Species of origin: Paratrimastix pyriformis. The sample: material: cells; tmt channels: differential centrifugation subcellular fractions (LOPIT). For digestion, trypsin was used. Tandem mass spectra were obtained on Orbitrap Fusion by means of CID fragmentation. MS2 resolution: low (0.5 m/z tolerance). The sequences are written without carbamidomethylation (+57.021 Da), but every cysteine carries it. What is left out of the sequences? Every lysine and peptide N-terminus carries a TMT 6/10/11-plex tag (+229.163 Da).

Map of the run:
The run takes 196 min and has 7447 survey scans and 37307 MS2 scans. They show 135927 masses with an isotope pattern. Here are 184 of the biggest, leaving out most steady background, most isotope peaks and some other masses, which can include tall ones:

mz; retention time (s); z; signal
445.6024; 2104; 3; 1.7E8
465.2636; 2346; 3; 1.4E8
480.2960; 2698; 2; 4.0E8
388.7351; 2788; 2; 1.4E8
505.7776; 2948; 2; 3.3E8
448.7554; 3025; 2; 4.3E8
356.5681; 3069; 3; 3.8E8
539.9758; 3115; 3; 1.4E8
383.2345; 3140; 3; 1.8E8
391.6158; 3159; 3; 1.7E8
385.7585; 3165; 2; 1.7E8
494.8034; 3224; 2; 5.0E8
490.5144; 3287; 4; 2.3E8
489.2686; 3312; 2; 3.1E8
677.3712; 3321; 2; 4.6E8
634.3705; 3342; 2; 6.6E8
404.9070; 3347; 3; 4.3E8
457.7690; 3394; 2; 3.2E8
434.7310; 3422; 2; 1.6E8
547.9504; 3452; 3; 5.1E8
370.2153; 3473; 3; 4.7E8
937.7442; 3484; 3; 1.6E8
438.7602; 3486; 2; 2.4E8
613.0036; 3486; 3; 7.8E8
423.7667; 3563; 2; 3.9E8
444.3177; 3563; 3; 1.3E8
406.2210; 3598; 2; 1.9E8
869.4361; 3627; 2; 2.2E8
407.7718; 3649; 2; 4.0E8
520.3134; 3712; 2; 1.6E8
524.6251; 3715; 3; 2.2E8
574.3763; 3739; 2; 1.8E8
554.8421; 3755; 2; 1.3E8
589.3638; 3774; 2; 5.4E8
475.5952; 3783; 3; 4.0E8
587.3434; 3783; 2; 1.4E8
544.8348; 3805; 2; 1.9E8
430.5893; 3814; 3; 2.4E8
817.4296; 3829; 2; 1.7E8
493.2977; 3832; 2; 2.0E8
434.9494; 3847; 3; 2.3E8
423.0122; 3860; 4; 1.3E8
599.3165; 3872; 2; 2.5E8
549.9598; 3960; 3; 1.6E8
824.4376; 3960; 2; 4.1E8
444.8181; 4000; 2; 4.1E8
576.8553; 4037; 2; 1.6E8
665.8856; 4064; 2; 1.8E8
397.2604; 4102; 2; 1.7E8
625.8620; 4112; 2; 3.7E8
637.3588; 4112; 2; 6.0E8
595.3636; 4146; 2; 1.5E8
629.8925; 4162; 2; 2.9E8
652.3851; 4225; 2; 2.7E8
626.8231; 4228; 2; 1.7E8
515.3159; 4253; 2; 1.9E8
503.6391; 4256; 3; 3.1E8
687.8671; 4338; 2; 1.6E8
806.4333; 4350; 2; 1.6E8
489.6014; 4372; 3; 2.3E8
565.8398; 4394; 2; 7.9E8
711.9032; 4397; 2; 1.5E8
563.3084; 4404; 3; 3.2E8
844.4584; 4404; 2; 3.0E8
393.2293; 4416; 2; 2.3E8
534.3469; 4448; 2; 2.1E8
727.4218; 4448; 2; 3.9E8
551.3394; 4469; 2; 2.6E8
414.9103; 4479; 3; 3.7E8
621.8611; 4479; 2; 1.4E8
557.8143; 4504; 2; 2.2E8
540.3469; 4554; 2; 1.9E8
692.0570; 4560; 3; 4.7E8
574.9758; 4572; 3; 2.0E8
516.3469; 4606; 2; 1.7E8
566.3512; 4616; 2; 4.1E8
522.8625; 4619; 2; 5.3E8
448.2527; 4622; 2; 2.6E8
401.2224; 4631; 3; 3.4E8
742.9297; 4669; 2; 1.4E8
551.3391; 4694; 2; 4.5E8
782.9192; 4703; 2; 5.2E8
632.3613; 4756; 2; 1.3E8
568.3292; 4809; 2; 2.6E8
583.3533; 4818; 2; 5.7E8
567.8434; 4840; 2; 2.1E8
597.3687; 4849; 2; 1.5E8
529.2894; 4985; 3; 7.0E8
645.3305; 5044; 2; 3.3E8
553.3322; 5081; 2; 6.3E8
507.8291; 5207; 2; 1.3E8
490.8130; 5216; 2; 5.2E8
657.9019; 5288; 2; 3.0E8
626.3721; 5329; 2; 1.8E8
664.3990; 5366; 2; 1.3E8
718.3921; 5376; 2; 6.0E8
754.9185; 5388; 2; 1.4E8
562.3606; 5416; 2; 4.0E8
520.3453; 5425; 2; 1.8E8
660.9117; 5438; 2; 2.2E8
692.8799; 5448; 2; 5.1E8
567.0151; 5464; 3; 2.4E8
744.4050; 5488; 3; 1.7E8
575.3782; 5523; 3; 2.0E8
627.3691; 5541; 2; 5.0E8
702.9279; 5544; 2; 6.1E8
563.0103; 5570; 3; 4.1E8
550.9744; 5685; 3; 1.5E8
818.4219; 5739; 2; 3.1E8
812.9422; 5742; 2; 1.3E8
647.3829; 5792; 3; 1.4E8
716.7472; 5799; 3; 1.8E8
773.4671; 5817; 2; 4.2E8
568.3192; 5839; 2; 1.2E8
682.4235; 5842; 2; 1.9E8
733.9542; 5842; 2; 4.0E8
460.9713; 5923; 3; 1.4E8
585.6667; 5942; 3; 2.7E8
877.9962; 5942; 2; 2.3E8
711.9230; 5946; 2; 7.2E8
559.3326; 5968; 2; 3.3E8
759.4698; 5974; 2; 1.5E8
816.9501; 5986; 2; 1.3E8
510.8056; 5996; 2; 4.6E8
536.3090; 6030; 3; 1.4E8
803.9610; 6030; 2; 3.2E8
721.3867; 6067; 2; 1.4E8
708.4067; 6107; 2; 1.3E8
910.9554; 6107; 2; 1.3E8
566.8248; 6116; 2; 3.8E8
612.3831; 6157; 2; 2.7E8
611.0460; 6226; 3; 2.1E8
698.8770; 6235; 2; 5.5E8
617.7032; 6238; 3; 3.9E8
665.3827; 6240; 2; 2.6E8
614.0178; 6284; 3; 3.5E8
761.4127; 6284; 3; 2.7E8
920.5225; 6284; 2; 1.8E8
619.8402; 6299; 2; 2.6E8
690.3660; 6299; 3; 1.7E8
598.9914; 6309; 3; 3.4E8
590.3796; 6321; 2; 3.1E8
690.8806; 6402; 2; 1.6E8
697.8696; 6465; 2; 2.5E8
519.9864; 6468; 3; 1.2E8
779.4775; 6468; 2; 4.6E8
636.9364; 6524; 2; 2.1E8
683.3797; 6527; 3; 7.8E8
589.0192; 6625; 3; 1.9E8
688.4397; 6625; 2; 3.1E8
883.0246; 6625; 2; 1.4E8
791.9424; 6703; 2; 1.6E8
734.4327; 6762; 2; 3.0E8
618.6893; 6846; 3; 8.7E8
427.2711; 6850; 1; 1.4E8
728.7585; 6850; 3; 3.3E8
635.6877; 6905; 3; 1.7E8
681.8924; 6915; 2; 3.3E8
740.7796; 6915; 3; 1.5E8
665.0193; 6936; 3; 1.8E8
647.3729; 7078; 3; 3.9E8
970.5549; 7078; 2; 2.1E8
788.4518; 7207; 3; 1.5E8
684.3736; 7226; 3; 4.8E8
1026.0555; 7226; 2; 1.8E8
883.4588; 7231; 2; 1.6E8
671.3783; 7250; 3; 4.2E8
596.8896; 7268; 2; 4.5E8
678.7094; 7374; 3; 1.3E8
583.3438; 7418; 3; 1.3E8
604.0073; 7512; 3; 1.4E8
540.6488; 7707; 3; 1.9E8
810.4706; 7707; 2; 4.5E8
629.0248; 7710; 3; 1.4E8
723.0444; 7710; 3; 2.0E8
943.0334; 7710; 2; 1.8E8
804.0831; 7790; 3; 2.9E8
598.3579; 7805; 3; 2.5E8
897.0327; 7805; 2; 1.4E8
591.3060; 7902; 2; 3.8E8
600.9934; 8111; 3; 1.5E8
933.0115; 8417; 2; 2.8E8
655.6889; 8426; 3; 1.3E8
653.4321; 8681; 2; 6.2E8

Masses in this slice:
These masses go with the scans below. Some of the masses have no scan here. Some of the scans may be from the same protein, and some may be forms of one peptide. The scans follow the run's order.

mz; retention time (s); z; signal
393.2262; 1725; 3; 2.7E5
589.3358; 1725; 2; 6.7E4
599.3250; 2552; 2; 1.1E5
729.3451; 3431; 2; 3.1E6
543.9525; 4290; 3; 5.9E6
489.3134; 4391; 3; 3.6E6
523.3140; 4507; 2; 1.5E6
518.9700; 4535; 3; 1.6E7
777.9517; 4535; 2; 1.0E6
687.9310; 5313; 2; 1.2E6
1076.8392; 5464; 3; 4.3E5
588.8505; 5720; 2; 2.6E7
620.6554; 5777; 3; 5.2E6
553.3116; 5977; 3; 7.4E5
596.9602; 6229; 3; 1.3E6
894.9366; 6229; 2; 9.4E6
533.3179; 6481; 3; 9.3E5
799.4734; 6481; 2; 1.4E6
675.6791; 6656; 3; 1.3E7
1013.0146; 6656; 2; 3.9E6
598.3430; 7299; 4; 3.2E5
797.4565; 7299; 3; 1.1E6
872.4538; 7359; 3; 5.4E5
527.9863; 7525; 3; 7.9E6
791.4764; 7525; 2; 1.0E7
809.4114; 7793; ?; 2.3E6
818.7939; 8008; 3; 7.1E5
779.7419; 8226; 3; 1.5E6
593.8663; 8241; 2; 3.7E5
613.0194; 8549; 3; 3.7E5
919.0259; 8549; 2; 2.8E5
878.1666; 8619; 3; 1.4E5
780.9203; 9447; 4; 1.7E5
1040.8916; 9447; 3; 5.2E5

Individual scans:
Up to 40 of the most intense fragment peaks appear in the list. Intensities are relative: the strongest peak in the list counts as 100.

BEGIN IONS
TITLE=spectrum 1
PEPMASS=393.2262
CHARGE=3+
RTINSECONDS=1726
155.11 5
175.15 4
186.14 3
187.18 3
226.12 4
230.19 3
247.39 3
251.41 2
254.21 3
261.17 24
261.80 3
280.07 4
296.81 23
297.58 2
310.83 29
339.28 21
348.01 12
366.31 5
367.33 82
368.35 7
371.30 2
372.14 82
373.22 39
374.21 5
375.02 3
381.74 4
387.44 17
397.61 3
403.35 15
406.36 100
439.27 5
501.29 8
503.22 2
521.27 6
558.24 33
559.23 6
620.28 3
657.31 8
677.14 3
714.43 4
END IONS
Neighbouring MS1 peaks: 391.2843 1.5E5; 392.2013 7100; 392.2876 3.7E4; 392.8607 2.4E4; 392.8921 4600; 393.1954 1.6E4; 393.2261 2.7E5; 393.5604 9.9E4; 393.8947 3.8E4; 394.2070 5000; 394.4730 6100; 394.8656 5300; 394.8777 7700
Interpretation: HPGVGQPTR
How sure: secure
Runners-up: n/a
From: CCT-beta (PAPYR_4665, A0ABQ8UPV6)
Annotated peaks:
406.36: y8^2
367.33: b1
373.22: y3
558.24: y5
310.83: b4^2
261.17: b3^2
339.28: a1 or b5^2
387.44: precursor-18^3
403.35: b6^2
657.31: y6
501.29: y4
368.35: b1+i
559.23: y5+i
521.27: b3
374.21: y3+i
714.43: y7
175.15: y1
187.18: y3^2
620.28: b4

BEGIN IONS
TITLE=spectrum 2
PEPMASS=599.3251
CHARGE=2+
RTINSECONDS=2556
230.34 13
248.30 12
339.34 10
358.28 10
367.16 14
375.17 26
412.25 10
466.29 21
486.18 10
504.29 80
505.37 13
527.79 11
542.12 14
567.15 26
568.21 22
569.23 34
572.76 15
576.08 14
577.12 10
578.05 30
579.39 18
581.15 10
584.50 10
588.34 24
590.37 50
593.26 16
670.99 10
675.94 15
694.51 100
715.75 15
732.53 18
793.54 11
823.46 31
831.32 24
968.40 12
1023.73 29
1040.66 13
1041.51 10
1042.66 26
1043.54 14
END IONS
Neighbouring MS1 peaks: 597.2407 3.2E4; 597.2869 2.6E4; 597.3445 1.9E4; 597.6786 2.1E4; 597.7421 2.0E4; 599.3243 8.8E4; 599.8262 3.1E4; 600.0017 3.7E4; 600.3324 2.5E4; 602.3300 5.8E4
Interpretation: HVLDEAER
How sure: secure
Runners-up: n/a
From: CCT-beta (PAPYR_4665, A0ABQ8UPV6)
Annotated peaks:
694.51: b4
504.29: y4
590.37: precursor-18^2
823.46: b5
1023.73: b7
375.17: y3
831.32: y7
466.29: b2
732.53: y6
579.39: b3
367.16: b1
505.37: y4+i
486.18: y4-18
339.34: a1

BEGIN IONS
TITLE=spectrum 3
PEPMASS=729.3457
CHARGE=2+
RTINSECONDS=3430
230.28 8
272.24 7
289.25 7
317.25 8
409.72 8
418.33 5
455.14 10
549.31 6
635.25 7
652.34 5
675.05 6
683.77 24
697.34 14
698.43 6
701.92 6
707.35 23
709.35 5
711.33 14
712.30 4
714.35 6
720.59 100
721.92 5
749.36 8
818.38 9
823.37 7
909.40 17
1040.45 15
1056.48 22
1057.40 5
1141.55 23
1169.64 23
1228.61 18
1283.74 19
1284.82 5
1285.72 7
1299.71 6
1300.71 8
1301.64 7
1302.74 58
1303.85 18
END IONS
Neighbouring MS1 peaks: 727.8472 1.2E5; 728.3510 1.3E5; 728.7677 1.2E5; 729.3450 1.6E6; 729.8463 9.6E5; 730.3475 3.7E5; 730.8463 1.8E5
Interpretation: STGCNCFINR
How sure: secure
Runners-up: n/a
From: CCT-beta (PAPYR_4665, A0ABQ8UPV6)
Annotated peaks:
720.59: precursor-18^2
1141.55: y9
1169.64: b8
1056.48: b7
1283.74: b9
909.40: b6
1040.45: y8
749.36: b5
317.25: b1
635.25: b4
272.24: y2-17
823.37: y6
549.31: y4
709.35: y5
418.33: b2
1284.82: b9+i
1057.40: b7+i

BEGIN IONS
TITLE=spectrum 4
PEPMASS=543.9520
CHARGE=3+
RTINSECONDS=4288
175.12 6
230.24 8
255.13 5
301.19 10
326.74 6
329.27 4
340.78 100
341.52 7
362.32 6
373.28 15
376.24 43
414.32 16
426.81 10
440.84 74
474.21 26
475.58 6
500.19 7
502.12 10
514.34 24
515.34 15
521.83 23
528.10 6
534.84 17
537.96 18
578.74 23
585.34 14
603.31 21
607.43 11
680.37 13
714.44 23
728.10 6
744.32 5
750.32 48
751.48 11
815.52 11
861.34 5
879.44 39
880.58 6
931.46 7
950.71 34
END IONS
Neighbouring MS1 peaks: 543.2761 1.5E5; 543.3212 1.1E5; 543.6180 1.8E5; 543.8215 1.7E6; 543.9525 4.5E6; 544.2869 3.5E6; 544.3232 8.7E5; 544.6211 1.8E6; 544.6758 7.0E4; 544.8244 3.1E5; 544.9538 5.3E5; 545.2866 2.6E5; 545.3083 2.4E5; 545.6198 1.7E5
Interpretation: AIEHAEFEGIER
How sure: secure
Runners-up: n/a
From: CCT-beta (PAPYR_4665, A0ABQ8UPV6)
Annotated peaks:
340.78: b4^2
440.84: b6^2
750.32: y6
879.44: y7
474.21: y4
514.34: b7^2
578.74: b8^2
603.31: y5
537.96: precursor-18^3
414.32: b2
585.34: y5-18
680.37: b4
607.43: b9^2
301.19: b1
175.12: y1
861.34: y7-18

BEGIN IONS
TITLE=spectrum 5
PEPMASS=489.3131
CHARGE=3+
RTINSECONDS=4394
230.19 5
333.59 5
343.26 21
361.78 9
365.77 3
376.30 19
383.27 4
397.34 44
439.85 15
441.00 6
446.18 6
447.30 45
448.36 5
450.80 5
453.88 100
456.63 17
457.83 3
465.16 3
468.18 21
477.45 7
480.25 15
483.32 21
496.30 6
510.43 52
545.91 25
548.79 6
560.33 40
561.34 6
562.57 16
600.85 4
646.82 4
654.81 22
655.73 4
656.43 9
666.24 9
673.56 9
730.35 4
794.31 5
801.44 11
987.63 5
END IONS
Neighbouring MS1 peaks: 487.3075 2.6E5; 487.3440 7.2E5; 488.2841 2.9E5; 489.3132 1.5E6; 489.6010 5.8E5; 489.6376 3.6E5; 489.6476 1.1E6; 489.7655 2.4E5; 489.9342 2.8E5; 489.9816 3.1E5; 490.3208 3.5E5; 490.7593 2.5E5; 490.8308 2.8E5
Interpretation: AGHLGGALIAK
How sure: secure
Runners-up: n/a
From: Right handed beta helix domain-containing protein (PAPYR_5482, A0ABQ8ULA3)
Annotated peaks:
453.88: b8^2
510.43: b9^2
447.30: y2
397.34: b7^2
560.33: y3
545.91: b10^2
483.32: precursor-18^3
376.30: y1
801.44: y6
656.43: y4-17
673.56: y4
361.78: b6^2
561.34: y3+i
448.36: y2+i

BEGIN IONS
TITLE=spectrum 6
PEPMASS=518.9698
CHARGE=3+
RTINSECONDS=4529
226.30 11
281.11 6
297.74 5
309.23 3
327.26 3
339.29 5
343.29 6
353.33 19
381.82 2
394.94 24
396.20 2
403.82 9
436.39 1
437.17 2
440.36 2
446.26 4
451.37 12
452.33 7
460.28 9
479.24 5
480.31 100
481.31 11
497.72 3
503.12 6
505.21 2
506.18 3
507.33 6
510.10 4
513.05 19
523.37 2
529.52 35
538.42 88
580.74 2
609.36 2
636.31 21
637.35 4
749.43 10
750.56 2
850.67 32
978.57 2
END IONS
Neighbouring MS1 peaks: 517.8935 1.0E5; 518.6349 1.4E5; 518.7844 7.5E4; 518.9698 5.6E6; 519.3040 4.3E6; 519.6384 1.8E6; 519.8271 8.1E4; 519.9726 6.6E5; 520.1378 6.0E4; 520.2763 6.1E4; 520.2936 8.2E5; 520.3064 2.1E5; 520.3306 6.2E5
Interpretation: LHPQTIIQGYR
How sure: secure
Runners-up: n/a
From: CCT-beta (PAPYR_4665, A0ABQ8UPV6)
Annotated peaks:
480.31: b2
538.42: y9^2
529.52: y9-18^2
850.67: y7
394.94: b5-18^2
636.31: y5
353.33: b4^2
513.05: precursor-18^3
451.37: b6-18^2
481.31: b2+i
749.43: y6
460.28: b6^2
403.82: b5^2
343.29: b1
637.35: y5+i
506.18: y4-17
505.21: y4-18
580.74: b8^2
978.57: y8
750.56: y6+i

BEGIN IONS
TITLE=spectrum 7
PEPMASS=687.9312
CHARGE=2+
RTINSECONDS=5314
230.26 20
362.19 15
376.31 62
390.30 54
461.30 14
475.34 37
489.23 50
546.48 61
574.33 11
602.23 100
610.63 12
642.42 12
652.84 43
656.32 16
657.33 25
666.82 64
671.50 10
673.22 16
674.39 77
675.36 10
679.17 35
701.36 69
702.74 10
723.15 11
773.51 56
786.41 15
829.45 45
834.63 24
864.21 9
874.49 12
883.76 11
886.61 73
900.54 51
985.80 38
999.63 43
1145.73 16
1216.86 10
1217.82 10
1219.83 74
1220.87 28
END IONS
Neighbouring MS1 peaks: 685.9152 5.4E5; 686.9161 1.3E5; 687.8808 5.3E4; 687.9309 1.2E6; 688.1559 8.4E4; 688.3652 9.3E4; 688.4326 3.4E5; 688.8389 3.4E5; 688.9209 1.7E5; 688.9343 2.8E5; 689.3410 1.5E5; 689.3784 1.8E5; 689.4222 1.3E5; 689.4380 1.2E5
Interpretation: CVLVQAVK
How sure: secure
Runners-up: n/a
From: CCT-beta (PAPYR_4665, A0ABQ8UPV6)
Annotated peaks:
602.23: b3
674.39: y4
886.61: y6
701.36: b4
376.31: y1
546.48: y3
773.51: y5
390.30: b1
900.54: b6
489.23: b2
829.45: b5
999.63: b7
985.80: y7
475.34: y2
679.17: precursor-18^2
657.33: y4-17
362.19: a1
461.30: a2
574.33: a3
675.36: y4+i

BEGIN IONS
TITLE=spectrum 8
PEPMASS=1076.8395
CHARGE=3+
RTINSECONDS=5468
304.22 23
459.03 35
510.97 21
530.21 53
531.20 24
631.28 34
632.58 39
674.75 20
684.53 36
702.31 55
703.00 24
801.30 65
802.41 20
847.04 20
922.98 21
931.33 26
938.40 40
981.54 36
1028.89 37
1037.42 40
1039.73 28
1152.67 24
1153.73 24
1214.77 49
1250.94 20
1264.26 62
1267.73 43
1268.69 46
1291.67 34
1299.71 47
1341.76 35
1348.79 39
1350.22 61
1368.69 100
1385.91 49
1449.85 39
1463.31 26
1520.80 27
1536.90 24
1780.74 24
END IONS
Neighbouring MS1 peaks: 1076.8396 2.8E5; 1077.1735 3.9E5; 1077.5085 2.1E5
Interpretation: GGDLSCFADDTPATAATGPQQHVATPEER
How sure: secure
Runners-up: n/a
From: Uncharacterized protein (PAPYR_2808, A0ABQ8UP52)
Annotated peaks:
1368.69: b11
801.30: y7
1264.26: b23^2
1350.22: b25^2
702.31: y6
530.21: y4
1385.91: y26^2
1214.77: b22^2
1299.71: b24^2
1267.73: b10
938.40: y8
1037.42: b8
1348.79: y12
1449.85: y13
981.54: y19^2 or y28^3
459.03: b3
631.28: y5
1291.67: y11
1520.80: y14
1463.31: b27^2
931.33: y18^2
1536.90: b13
531.20: y4+i
1152.67: b9
304.22: y2
847.04: y16^2
802.41: y7+i
674.75: y12^2

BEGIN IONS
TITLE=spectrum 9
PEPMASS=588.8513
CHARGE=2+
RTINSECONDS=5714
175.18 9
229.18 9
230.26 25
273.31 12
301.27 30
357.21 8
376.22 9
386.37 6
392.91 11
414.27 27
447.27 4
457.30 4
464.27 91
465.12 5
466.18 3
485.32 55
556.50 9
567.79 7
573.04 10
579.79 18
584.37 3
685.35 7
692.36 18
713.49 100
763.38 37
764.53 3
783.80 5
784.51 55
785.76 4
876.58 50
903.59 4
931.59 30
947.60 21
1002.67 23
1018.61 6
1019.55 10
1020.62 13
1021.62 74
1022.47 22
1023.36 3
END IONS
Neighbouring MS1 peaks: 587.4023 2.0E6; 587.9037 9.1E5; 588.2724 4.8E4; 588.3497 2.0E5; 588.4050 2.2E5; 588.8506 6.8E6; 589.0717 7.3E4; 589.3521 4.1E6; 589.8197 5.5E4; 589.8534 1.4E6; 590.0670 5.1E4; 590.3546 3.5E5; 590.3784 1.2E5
Interpretation: ALAVEAFAR
How sure: secure
Runners-up: n/a
From: CCT-beta (PAPYR_4665, A0ABQ8UPV6)
Annotated peaks:
713.49: b5
464.27: y4
784.51: b6
485.32: b3
876.58: y8
763.38: y7
301.27: b1
931.59: b7
414.27: b2
1002.67: b8
579.79: precursor-18^2
692.36: y6
273.31: a1
229.18: y2-17
175.18: y1
376.22: y3-17
386.37: a2
465.12: y4+i
457.30: a3
903.59: a7
447.27: y4-17
584.37: b4
764.53: y7+i

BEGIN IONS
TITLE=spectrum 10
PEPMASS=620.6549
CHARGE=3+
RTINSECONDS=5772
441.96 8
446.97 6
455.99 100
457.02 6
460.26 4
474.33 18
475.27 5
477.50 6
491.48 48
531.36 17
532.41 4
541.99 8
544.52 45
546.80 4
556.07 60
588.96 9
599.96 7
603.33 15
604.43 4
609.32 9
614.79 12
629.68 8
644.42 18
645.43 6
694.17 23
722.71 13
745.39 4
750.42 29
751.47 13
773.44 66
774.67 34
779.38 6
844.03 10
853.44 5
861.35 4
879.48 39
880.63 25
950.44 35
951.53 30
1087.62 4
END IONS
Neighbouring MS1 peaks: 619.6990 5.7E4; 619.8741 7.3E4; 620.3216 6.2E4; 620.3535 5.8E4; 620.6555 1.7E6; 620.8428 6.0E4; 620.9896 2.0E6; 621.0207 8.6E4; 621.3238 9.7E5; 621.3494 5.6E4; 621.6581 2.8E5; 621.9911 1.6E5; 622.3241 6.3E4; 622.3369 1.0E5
Compared with scan 4, this peptide measures about 230.11 Da heavier. Shared peaks include scan 4's y4, y5, y6 and y7. Shifted by that mass, divided by the ion's charge: scan 4's b1 to 531.36 (b3 here), b2 to 644.42 (b4 here), b4^2 to 455.99 (b6^2 here), b6^2 to 556.07 (b8^2 here), b8^2 to 694.17 (b10^2 here).
Interpretation: VMAIEHAEFEGIER
How sure: secure
Runners-up: n/a
From: CCT-beta (PAPYR_4665, A0ABQ8UPV6)
Annotated peaks:
455.99: b6^2
773.44: b5
556.07: b8^2
491.48: b7^2
544.52: y9^2
879.48: y7
950.44: y8
750.42: y6
880.63: y7+i
694.17: b10^2
474.33: y4
644.42: b4
531.36: b3
603.33: y5
751.47: y6+i
722.71: b11^2
614.79: precursor-18^3
599.96: y10-18^2
645.43: b4+i
779.38: b12^2
475.27: y4+i
604.43: y5+i
1087.62: y9
532.41: b3+i
546.80: b8-18^2
460.26: b2

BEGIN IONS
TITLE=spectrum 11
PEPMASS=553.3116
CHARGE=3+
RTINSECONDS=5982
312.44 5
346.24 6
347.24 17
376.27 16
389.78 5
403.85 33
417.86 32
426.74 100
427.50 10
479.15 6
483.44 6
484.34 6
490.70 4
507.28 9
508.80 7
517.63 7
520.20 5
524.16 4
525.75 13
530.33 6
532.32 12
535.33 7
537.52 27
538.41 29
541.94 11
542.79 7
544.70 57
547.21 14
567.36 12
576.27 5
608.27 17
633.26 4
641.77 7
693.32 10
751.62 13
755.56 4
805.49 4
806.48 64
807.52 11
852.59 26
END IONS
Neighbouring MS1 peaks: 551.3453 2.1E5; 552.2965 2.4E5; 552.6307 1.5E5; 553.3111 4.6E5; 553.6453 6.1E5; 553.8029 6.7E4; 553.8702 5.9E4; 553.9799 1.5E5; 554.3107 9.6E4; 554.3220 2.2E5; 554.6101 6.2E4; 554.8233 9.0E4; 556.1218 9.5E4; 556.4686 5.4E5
Interpretation: YHYLPFTMK
How sure: secure
Runners-up: n/a
From: DnaJ subfamily C member 2 (PAPYR_7162, A0ABQ8UIU4)
Annotated peaks:
426.74: y5^2
806.48: b4
403.85: b4^2
417.86: y5-18^2
852.59: y5
347.24: b3^2
608.27: y3
376.27: y1
525.75: b6^2
567.36: b7-18^2
807.52: b4+i
693.32: b3
507.28: y2
641.77: b8^2
530.33: b2
483.44: y6^2
576.27: b7^2
755.56: y4

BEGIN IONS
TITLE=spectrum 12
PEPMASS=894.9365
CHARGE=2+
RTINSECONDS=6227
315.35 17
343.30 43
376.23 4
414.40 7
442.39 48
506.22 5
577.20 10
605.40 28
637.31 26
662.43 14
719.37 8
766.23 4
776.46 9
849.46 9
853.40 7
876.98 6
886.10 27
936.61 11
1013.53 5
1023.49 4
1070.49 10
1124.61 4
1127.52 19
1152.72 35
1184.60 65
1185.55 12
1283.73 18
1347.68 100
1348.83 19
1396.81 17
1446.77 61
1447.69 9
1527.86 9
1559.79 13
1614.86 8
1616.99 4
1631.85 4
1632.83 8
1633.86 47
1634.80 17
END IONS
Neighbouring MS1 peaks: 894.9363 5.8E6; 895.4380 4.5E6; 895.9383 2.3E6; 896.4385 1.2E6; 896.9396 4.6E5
Interpretation: LVYGGGCSEMLMSR
How sure: secure
Runners-up: n/a
From: CCT-beta (PAPYR_4665, A0ABQ8UPV6)
Annotated peaks:
1347.68: y12
1184.60: y11
1446.77: y13
442.39: b2
343.30: b1
1152.72: b9
605.40: b3
886.10: precursor-18^2
637.31: y5
1127.52: y10
1348.83: y12+i
1283.73: b10
1396.81: b11
315.35: a1
662.43: b4
1185.55: y11+i
936.61: b7
1070.49: y9
776.46: b6
1447.69: y13+i
1527.86: b12
1614.86: b13
719.37: b5
414.40: a2
853.40: y7
506.22: y4
1013.53: y8
1124.61: a9
376.23: y3-17
1023.49: b8

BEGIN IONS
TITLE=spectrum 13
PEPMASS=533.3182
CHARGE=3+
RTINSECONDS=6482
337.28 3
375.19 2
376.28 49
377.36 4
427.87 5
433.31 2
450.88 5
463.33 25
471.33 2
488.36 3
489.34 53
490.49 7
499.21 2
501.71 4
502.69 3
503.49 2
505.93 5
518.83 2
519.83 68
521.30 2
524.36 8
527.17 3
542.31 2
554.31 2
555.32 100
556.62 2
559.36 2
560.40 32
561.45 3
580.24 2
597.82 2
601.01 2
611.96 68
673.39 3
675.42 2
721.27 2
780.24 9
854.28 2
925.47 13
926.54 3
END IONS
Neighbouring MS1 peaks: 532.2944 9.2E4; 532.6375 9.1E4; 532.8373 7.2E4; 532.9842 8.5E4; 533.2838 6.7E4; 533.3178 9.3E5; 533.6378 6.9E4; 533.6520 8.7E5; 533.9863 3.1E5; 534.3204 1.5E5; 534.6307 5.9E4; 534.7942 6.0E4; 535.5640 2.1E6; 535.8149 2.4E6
Interpretation: M(ox)SSFVGAIAIK
How sure: secure
Runners-up: n/a
From: CCT-beta (PAPYR_4665, A0ABQ8UPV6)
Annotated peaks:
555.32: b9^2
519.83: b8^2
489.34: y2
376.28: y1
560.40: y3
463.33: b7^2
925.47: b7
524.36: y8^2
490.49: y2+i
427.87: b6^2
450.88: y7^2
377.36: y1+i
337.28: y4^2
926.54: b7+i
561.45: y3+i
673.39: y4
471.33: y2-18

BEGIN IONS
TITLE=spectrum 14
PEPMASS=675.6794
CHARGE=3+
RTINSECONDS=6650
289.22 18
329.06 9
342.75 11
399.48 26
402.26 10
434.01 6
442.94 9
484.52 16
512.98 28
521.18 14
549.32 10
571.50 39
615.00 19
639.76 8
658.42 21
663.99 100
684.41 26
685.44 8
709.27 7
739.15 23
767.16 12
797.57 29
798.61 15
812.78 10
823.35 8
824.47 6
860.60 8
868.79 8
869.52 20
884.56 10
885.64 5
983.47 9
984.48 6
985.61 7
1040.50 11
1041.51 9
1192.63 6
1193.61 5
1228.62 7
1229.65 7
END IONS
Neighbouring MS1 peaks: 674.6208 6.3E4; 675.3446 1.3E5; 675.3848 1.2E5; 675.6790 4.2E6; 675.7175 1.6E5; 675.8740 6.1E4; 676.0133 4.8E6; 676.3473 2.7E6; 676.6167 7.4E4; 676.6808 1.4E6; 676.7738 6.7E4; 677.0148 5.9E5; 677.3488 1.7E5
Relative to scan 3, this peptide measures about 567.34 Da heavier. Shared peaks include that scan's y4, y5, y6 and y8. Moved by the same mass: that scan's b1 to 884.56 (b6 here), b2 to 985.61 (b7 here).
Interpretation: VQNILSTGCNCFINR
How sure: secure
Runners-up: n/a
From: CCT-beta (PAPYR_4665, A0ABQ8UPV6)
Annotated peaks:
571.50: y9^2
797.57: b5
512.98: b8-18^2
684.41: b4
399.48: b5^2
739.15: b11^2
615.00: y10^2
289.22: y2
484.52: b7-18^2
798.61: b5+i
342.75: b4^2
1040.50: y8
812.78: b12^2
884.56: b6
402.26: y3
549.32: y4
442.94: b6^2
983.47: y7
1041.51: y8+i
685.44: b4+i
868.79: b13^2
823.35: y6
985.61: b7
1228.62: y10
709.27: y5
1229.65: y10+i
984.48: y7+i
885.64: b6+i

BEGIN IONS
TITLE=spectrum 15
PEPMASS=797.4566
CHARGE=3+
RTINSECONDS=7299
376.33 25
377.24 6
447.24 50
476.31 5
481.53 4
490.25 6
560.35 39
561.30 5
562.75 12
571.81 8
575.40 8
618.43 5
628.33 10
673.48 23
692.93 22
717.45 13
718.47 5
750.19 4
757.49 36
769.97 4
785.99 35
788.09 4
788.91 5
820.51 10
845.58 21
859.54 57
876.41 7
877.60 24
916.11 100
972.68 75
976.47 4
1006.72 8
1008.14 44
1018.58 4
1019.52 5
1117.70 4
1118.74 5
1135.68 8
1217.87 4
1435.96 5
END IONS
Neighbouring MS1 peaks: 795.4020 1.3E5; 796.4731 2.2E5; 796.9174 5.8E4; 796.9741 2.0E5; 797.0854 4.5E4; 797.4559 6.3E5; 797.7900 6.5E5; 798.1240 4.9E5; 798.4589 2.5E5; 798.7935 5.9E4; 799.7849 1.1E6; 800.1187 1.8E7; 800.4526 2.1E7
Interpretation: VGAGLHQSYLEEGFLLAK
How sure: secure
Runners-up: n/a
From: CCT-beta (PAPYR_4665, A0ABQ8UPV6)
Annotated peaks:
916.11: b15^2
972.68: b16^2
859.54: b14^2 or y6-18
447.24: y2
1008.14: b17^2
560.35: y3
757.49: b12^2
785.99: b13^2
376.33: y1
877.60: y6
673.48: y4
692.93: b11^2
562.75: b9-18^2
628.33: b10^2
820.51: y5
1006.72: y7
571.81: b9^2
1135.68: y8
490.25: b8^2
377.24: y1+i
561.30: y3+i
1117.70: y8-18
750.19: y11^2

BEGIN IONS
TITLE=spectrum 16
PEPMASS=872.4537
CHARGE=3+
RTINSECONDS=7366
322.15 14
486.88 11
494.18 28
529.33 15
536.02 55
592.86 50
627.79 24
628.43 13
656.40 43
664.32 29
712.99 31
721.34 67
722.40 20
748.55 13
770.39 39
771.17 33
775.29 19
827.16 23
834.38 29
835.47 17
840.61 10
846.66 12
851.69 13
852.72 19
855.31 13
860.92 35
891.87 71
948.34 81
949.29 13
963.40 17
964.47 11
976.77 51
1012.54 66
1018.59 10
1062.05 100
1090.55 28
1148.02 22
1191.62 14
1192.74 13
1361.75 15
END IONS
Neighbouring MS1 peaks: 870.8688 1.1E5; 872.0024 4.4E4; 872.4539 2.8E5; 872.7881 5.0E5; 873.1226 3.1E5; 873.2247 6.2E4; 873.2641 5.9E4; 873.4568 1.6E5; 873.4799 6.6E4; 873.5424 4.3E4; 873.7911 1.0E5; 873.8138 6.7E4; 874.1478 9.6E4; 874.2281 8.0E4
Interpretation: AAHYQGNVLAGLDLELGAVGDM(ox)R
How sure: secure
Runners-up: n/a
From: CCT-beta (PAPYR_4665, A0ABQ8UPV6)
Annotated peaks:
1062.05: b19^2
948.34: b16^2
891.87: b15^2
721.34: y7
1012.54: b18^2
536.02: b8^2
976.77: b17^2
656.40: b11^2
770.39: b13^2
712.99: b12^2
664.32: y6
834.38: y8
1090.55: b20^2
494.18: y4
627.79: b10^2
827.16: b14^2
1148.02: b21^2
722.40: y7+i
963.40: y9
835.47: y8+i
1361.75: y13
322.15: y2
1191.62: y11
1192.74: y11+i
964.47: y9+i

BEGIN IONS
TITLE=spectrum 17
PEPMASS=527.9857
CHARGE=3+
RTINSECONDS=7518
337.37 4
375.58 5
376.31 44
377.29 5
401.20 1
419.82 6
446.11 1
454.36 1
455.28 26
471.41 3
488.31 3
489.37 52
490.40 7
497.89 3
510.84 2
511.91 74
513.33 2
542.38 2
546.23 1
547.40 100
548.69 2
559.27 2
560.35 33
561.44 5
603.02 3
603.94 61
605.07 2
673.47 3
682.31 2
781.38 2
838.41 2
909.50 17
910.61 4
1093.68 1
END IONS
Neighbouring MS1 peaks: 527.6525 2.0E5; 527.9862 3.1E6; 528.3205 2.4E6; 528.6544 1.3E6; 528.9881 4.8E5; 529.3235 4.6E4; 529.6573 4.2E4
Relative to scan 13, the neutral mass is about 16.00 Da lighter. Shared peaks include scan 13's y1, y2, y3, y4 and y4^2. Moved by the same mass, divided by the ion's charge: scan 13's b6^2 to 419.82, b7 to 909.50, b7^2 to 455.28, b8^2 to 511.91, b9^2 to 547.40.
Interpretation: MSSFVGAIAIK
How sure: secure
Runners-up: n/a
From: CCT-beta (PAPYR_4665, A0ABQ8UPV6)
Annotated peaks:
547.40: b9^2
511.91: b8^2
603.94: b10^2
489.37: y2
376.31: y1
560.35: y3
455.28: b7^2
909.50: b7
490.40: y2+i
419.82: b6^2
377.29: y1+i
561.44: y3+i
910.61: b7+i
337.37: y4^2
471.41: y2-18
673.47: y4
781.38: b5
838.41: b6
542.38: y3-18
682.31: b4

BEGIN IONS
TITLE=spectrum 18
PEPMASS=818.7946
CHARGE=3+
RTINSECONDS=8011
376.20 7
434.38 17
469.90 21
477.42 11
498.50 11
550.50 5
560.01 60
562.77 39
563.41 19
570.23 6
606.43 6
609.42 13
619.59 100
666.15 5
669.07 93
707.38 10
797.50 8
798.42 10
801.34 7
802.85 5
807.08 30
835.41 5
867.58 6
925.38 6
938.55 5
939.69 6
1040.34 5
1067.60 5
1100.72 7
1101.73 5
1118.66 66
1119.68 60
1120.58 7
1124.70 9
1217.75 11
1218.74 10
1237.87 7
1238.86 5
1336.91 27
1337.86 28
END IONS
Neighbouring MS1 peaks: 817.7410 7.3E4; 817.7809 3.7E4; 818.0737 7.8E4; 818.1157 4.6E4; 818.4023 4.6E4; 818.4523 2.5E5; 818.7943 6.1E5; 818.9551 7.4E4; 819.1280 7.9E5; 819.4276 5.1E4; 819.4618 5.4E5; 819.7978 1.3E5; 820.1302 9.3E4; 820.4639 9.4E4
Interpretation: LVDAPAAAGEIVPWQTETK
How sure: secure
Runners-up: n/a
From: Uncharacterized protein (PAPYR_2808, A0ABQ8UP52)
Annotated peaks:
619.59: b11^2
669.07: b12^2
1118.66: y7
560.01: y7^2
562.77: b10^2
1337.86: b12+i
1336.91: b12
469.90: b8^2
434.38: b7^2
609.42: y8^2
477.42: y2
1217.75: y8
498.50: b9^2
1218.74: y8+i
707.38: y4
1124.70: b10
1237.87: b11
376.20: y1
1100.72: y7-18
867.58: b7
925.38: b16^2
606.43: y3
1238.86: b11+i
666.15: y9^2
835.41: y5
1040.34: b18^2
938.55: b8

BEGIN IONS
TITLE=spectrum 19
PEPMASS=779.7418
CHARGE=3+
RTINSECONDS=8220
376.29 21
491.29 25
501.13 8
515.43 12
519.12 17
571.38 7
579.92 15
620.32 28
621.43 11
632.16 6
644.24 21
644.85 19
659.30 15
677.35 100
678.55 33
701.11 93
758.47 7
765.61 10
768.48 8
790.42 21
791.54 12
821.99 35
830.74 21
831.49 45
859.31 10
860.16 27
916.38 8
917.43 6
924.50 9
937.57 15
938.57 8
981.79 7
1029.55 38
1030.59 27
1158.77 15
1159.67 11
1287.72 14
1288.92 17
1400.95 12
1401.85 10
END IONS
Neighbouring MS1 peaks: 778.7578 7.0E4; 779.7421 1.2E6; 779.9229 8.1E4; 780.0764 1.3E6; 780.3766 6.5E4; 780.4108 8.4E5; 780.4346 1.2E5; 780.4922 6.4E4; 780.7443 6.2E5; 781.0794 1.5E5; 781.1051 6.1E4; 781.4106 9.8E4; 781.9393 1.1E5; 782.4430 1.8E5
Interpretation: LGQCDLIEEIM(ox)IGEDK
How sure: secure
Runners-up: n/a
From: CCT-beta (PAPYR_4665, A0ABQ8UPV6)
Annotated peaks:
677.35: y4
701.11: b10^2
1029.55: b7
821.99: b12-18^2
678.55: y4+i
620.32: y3
1030.59: b7+i
491.29: y2
790.42: y5
376.29: y1
830.74: b12^2
644.24: b9^2
579.92: b8^2
659.30: y4-18
937.57: y6
1287.72: b9
515.43: b7^2
791.54: y5+i
621.43: y3+i
859.31: b13^2
765.61: b11-18^2
938.57: y6+i
916.38: b6
981.79: b15^2
917.43: b6+i

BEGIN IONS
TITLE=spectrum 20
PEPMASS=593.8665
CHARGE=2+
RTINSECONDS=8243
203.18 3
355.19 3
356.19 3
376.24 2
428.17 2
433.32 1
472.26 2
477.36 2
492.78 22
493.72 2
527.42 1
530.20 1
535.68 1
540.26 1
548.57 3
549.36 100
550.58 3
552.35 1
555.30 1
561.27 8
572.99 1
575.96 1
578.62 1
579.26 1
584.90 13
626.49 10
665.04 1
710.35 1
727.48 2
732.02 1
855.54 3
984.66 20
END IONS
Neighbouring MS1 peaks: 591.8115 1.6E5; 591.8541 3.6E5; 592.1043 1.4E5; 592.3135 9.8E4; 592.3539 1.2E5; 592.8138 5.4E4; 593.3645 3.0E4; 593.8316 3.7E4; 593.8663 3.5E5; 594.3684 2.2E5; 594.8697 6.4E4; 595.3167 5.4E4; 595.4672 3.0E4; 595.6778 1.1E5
Interpretation: LALVTGAEIA
How sure: secure
Runners-up: n/a
From: CCT-beta (PAPYR_4665, A0ABQ8UPV6)
Annotated peaks:
984.66: b8
584.90: precursor-18^2
626.49: b4
561.27: y6
855.54: b7
203.18: y2
727.48: b5

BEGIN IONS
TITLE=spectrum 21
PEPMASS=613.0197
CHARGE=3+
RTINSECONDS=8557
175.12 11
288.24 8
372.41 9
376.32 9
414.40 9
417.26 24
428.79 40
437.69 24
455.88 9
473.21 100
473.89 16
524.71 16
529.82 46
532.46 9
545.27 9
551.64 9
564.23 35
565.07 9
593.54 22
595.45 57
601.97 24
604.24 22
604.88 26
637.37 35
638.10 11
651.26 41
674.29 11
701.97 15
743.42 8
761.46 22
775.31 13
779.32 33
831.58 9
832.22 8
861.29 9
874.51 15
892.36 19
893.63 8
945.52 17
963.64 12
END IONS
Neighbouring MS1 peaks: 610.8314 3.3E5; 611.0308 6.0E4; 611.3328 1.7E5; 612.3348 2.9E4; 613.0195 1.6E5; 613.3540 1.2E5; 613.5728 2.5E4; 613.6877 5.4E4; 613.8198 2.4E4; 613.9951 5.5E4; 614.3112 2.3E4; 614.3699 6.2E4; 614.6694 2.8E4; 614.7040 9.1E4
Interpretation: AIPYSIALQSFEIR
How sure: secure
Runners-up: n/a
From: Right handed beta helix domain-containing protein (PAPYR_5482, A0ABQ8ULA3)
Annotated peaks:
473.21: b7^2
529.82: b8^2
651.26: y5
637.37: b10^2
564.23: y4
779.32: y6
417.26: y3
437.69: y7-18^2 or b6^2
761.46: b5
892.36: y7
945.52: b7
874.51: b6
701.97: b11-18^2
775.31: b12^2
963.64: y8
175.12: y1
674.29: b4
565.07: y4+i
414.40: b2
743.42: b5-18
288.24: y2
832.22: b13^2

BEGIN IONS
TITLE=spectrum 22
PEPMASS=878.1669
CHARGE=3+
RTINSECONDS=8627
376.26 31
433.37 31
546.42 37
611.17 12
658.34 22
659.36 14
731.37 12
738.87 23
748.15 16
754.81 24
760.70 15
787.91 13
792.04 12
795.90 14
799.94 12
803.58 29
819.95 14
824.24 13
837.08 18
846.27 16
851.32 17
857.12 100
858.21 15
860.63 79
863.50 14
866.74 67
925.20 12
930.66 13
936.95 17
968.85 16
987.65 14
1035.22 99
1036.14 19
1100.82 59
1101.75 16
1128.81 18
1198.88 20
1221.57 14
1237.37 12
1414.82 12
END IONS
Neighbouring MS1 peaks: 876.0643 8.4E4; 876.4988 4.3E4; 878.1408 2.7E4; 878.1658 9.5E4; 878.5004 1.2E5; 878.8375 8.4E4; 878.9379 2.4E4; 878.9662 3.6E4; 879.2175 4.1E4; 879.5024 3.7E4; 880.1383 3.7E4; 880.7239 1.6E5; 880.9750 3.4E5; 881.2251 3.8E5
Interpretation: ILQ(deam)SVSGSEAIVTNDGATILGK
How sure: favoured
Runners-up: ILQSVSGSEAIVTN(deam)DGATILGK (outside chance)
These differ only in where the modification sits.
From: CCT-beta (PAPYR_4665, A0ABQ8UPV6), if the peptide is right
Annotated peaks (best match):
1035.22: b19-18^2
1100.82: b20^2
546.42: y3
433.37: y2
376.26: y1
658.34: b11^2
936.95: b17^2
760.70: y5
987.65: b18^2
1414.82: b12

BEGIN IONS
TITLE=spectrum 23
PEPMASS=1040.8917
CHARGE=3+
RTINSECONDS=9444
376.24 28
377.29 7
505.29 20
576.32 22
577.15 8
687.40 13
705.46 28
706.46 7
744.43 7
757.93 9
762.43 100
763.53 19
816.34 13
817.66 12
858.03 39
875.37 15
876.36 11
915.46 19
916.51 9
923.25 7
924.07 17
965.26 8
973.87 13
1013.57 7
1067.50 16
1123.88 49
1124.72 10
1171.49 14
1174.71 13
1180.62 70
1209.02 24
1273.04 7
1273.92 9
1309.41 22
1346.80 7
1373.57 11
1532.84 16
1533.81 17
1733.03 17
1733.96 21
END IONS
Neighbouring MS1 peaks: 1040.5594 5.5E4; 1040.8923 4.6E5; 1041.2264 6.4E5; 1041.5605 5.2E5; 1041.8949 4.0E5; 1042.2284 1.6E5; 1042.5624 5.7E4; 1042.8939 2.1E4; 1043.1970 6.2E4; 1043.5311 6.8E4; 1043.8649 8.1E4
Interpretation: TQDIEVGDGTTSVTVLTGELLGEAEK
How sure: secure
Runners-up: n/a
From: CCT-beta (PAPYR_4665, A0ABQ8UPV6)
Annotated peaks:
762.43: y5
1180.62: b21^2
1123.88: b20^2
858.03: b15-18^2
705.46: y4
376.24: y1
576.32: y3
505.29: y2
915.46: b6
763.53: y5+i
1533.81: b13+i
1067.50: b19^2
1532.84: b13
875.37: y6
1174.71: y9
816.34: b5
973.87: b17^2
687.40: b4
817.66: b14^2
1373.57: b25^2
916.51: b6+i
757.93: b13-18^2
577.15: y3+i
965.26: b17-18^2
923.25: b16^2
706.46: y4+i
1273.04: b23^2
377.29: y1+i
1346.80: b11

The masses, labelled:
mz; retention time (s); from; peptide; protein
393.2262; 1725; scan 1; HPGVGQPTR; CCT-beta (A0ABQ8UPV6)
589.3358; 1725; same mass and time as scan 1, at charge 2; HPGVGQPTR; CCT-beta (A0ABQ8UPV6)
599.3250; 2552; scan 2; HVLDEAER; CCT-beta (A0ABQ8UPV6)
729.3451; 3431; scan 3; STGCNCFINR; CCT-beta (A0ABQ8UPV6)
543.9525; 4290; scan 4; AIEHAEFEGIER; CCT-beta (A0ABQ8UPV6)
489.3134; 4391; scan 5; AGHLGGALIAK; Right handed beta helix domain-containing protein (A0ABQ8ULA3)
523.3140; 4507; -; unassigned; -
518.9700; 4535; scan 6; LHPQTIIQGYR; CCT-beta (A0ABQ8UPV6)
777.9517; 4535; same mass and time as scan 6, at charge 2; LHPQTIIQGYR; CCT-beta (A0ABQ8UPV6)
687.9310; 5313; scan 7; CVLVQAVK; CCT-beta (A0ABQ8UPV6)
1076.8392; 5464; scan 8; GGDLSCFADDTPATAATGPQQHVATPEER; Uncharacterized protein (A0ABQ8UP52)
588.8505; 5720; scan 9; ALAVEAFAR; CCT-beta (A0ABQ8UPV6)
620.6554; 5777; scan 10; VMAIEHAEFEGIER; CCT-beta (A0ABQ8UPV6)
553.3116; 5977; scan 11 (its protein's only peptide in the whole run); YHYLPFTMK; DnaJ subfamily C member 2 (A0ABQ8UIU4) (rests on one peptide)
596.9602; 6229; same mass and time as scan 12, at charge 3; LVYGGGCSEMLMSR; CCT-beta (A0ABQ8UPV6)
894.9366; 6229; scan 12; LVYGGGCSEMLMSR; CCT-beta (A0ABQ8UPV6)
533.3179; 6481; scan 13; M(ox)SSFVGAIAIK; CCT-beta (A0ABQ8UPV6)
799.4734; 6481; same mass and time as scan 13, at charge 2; M(ox)SSFVGAIAIK; CCT-beta (A0ABQ8UPV6)
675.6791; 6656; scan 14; VQNILSTGCNCFINR; CCT-beta (A0ABQ8UPV6)
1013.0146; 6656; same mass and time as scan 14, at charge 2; VQNILSTGCNCFINR; CCT-beta (A0ABQ8UPV6)
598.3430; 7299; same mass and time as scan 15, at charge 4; VGAGLHQSYLEEGFLLAK; CCT-beta (A0ABQ8UPV6)
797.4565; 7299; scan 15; VGAGLHQSYLEEGFLLAK; CCT-beta (A0ABQ8UPV6)
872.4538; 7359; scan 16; AAHYQGNVLAGLDLELGAVGDM(ox)R; CCT-beta (A0ABQ8UPV6)
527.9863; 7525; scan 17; MSSFVGAIAIK; CCT-beta (A0ABQ8UPV6)
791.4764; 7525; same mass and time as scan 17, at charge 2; MSSFVGAIAIK; CCT-beta (A0ABQ8UPV6)
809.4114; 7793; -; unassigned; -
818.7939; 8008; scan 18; LVDAPAAAGEIVPWQTETK; Uncharacterized protein (A0ABQ8UP52)
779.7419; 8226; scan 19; LGQCDLIEEIM(ox)IGEDK; CCT-beta (A0ABQ8UPV6)
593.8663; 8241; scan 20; LALVTGAEIA; CCT-beta (A0ABQ8UPV6)
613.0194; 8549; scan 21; AIPYSIALQSFEIR; Right handed beta helix domain-containing protein (A0ABQ8ULA3)
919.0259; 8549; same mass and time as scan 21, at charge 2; AIPYSIALQSFEIR; Right handed beta helix domain-containing protein (A0ABQ8ULA3)
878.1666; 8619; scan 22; ILQ(deam)SVSGSEAIVTNDGATILGK (uncertain); CCT-beta (A0ABQ8UPV6), if the peptide is right
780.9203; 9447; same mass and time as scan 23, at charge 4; TQDIEVGDGTTSVTVLTGELLGEAEK; CCT-beta (A0ABQ8UPV6)
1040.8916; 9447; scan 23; TQDIEVGDGTTSVTVLTGELLGEAEK; CCT-beta (A0ABQ8UPV6)

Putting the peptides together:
- Scans 1, 2, 3, 4, 6, 7, 9, 10, 12, 13, 14, 15, 16, 17, 19, 20 and 23: 16 peptides of CCT-beta (PAPYR_4665, A0ABQ8UPV6). These scans cover residues 21-31, 84-109, 115-125, 199-225, 273-287, 303-326, 337-352, 375-382, 389-396, 400-413, 427-435 and 461-483 of its 529 residues. Scan 22 may belong here too.
- Scans 5 and 21: 2 peptides of Right handed beta helix domain-containing protein (PAPYR_5482, A0ABQ8ULA3). These scans cover residues 195-208 and 333-343 of its 1689 residues.
- Scans 8 and 18: 2 peptides of Uncharacterized protein (PAPYR_2808, A0ABQ8UP52). These scans cover residues 26-44 and 133-161 of its 392 residues.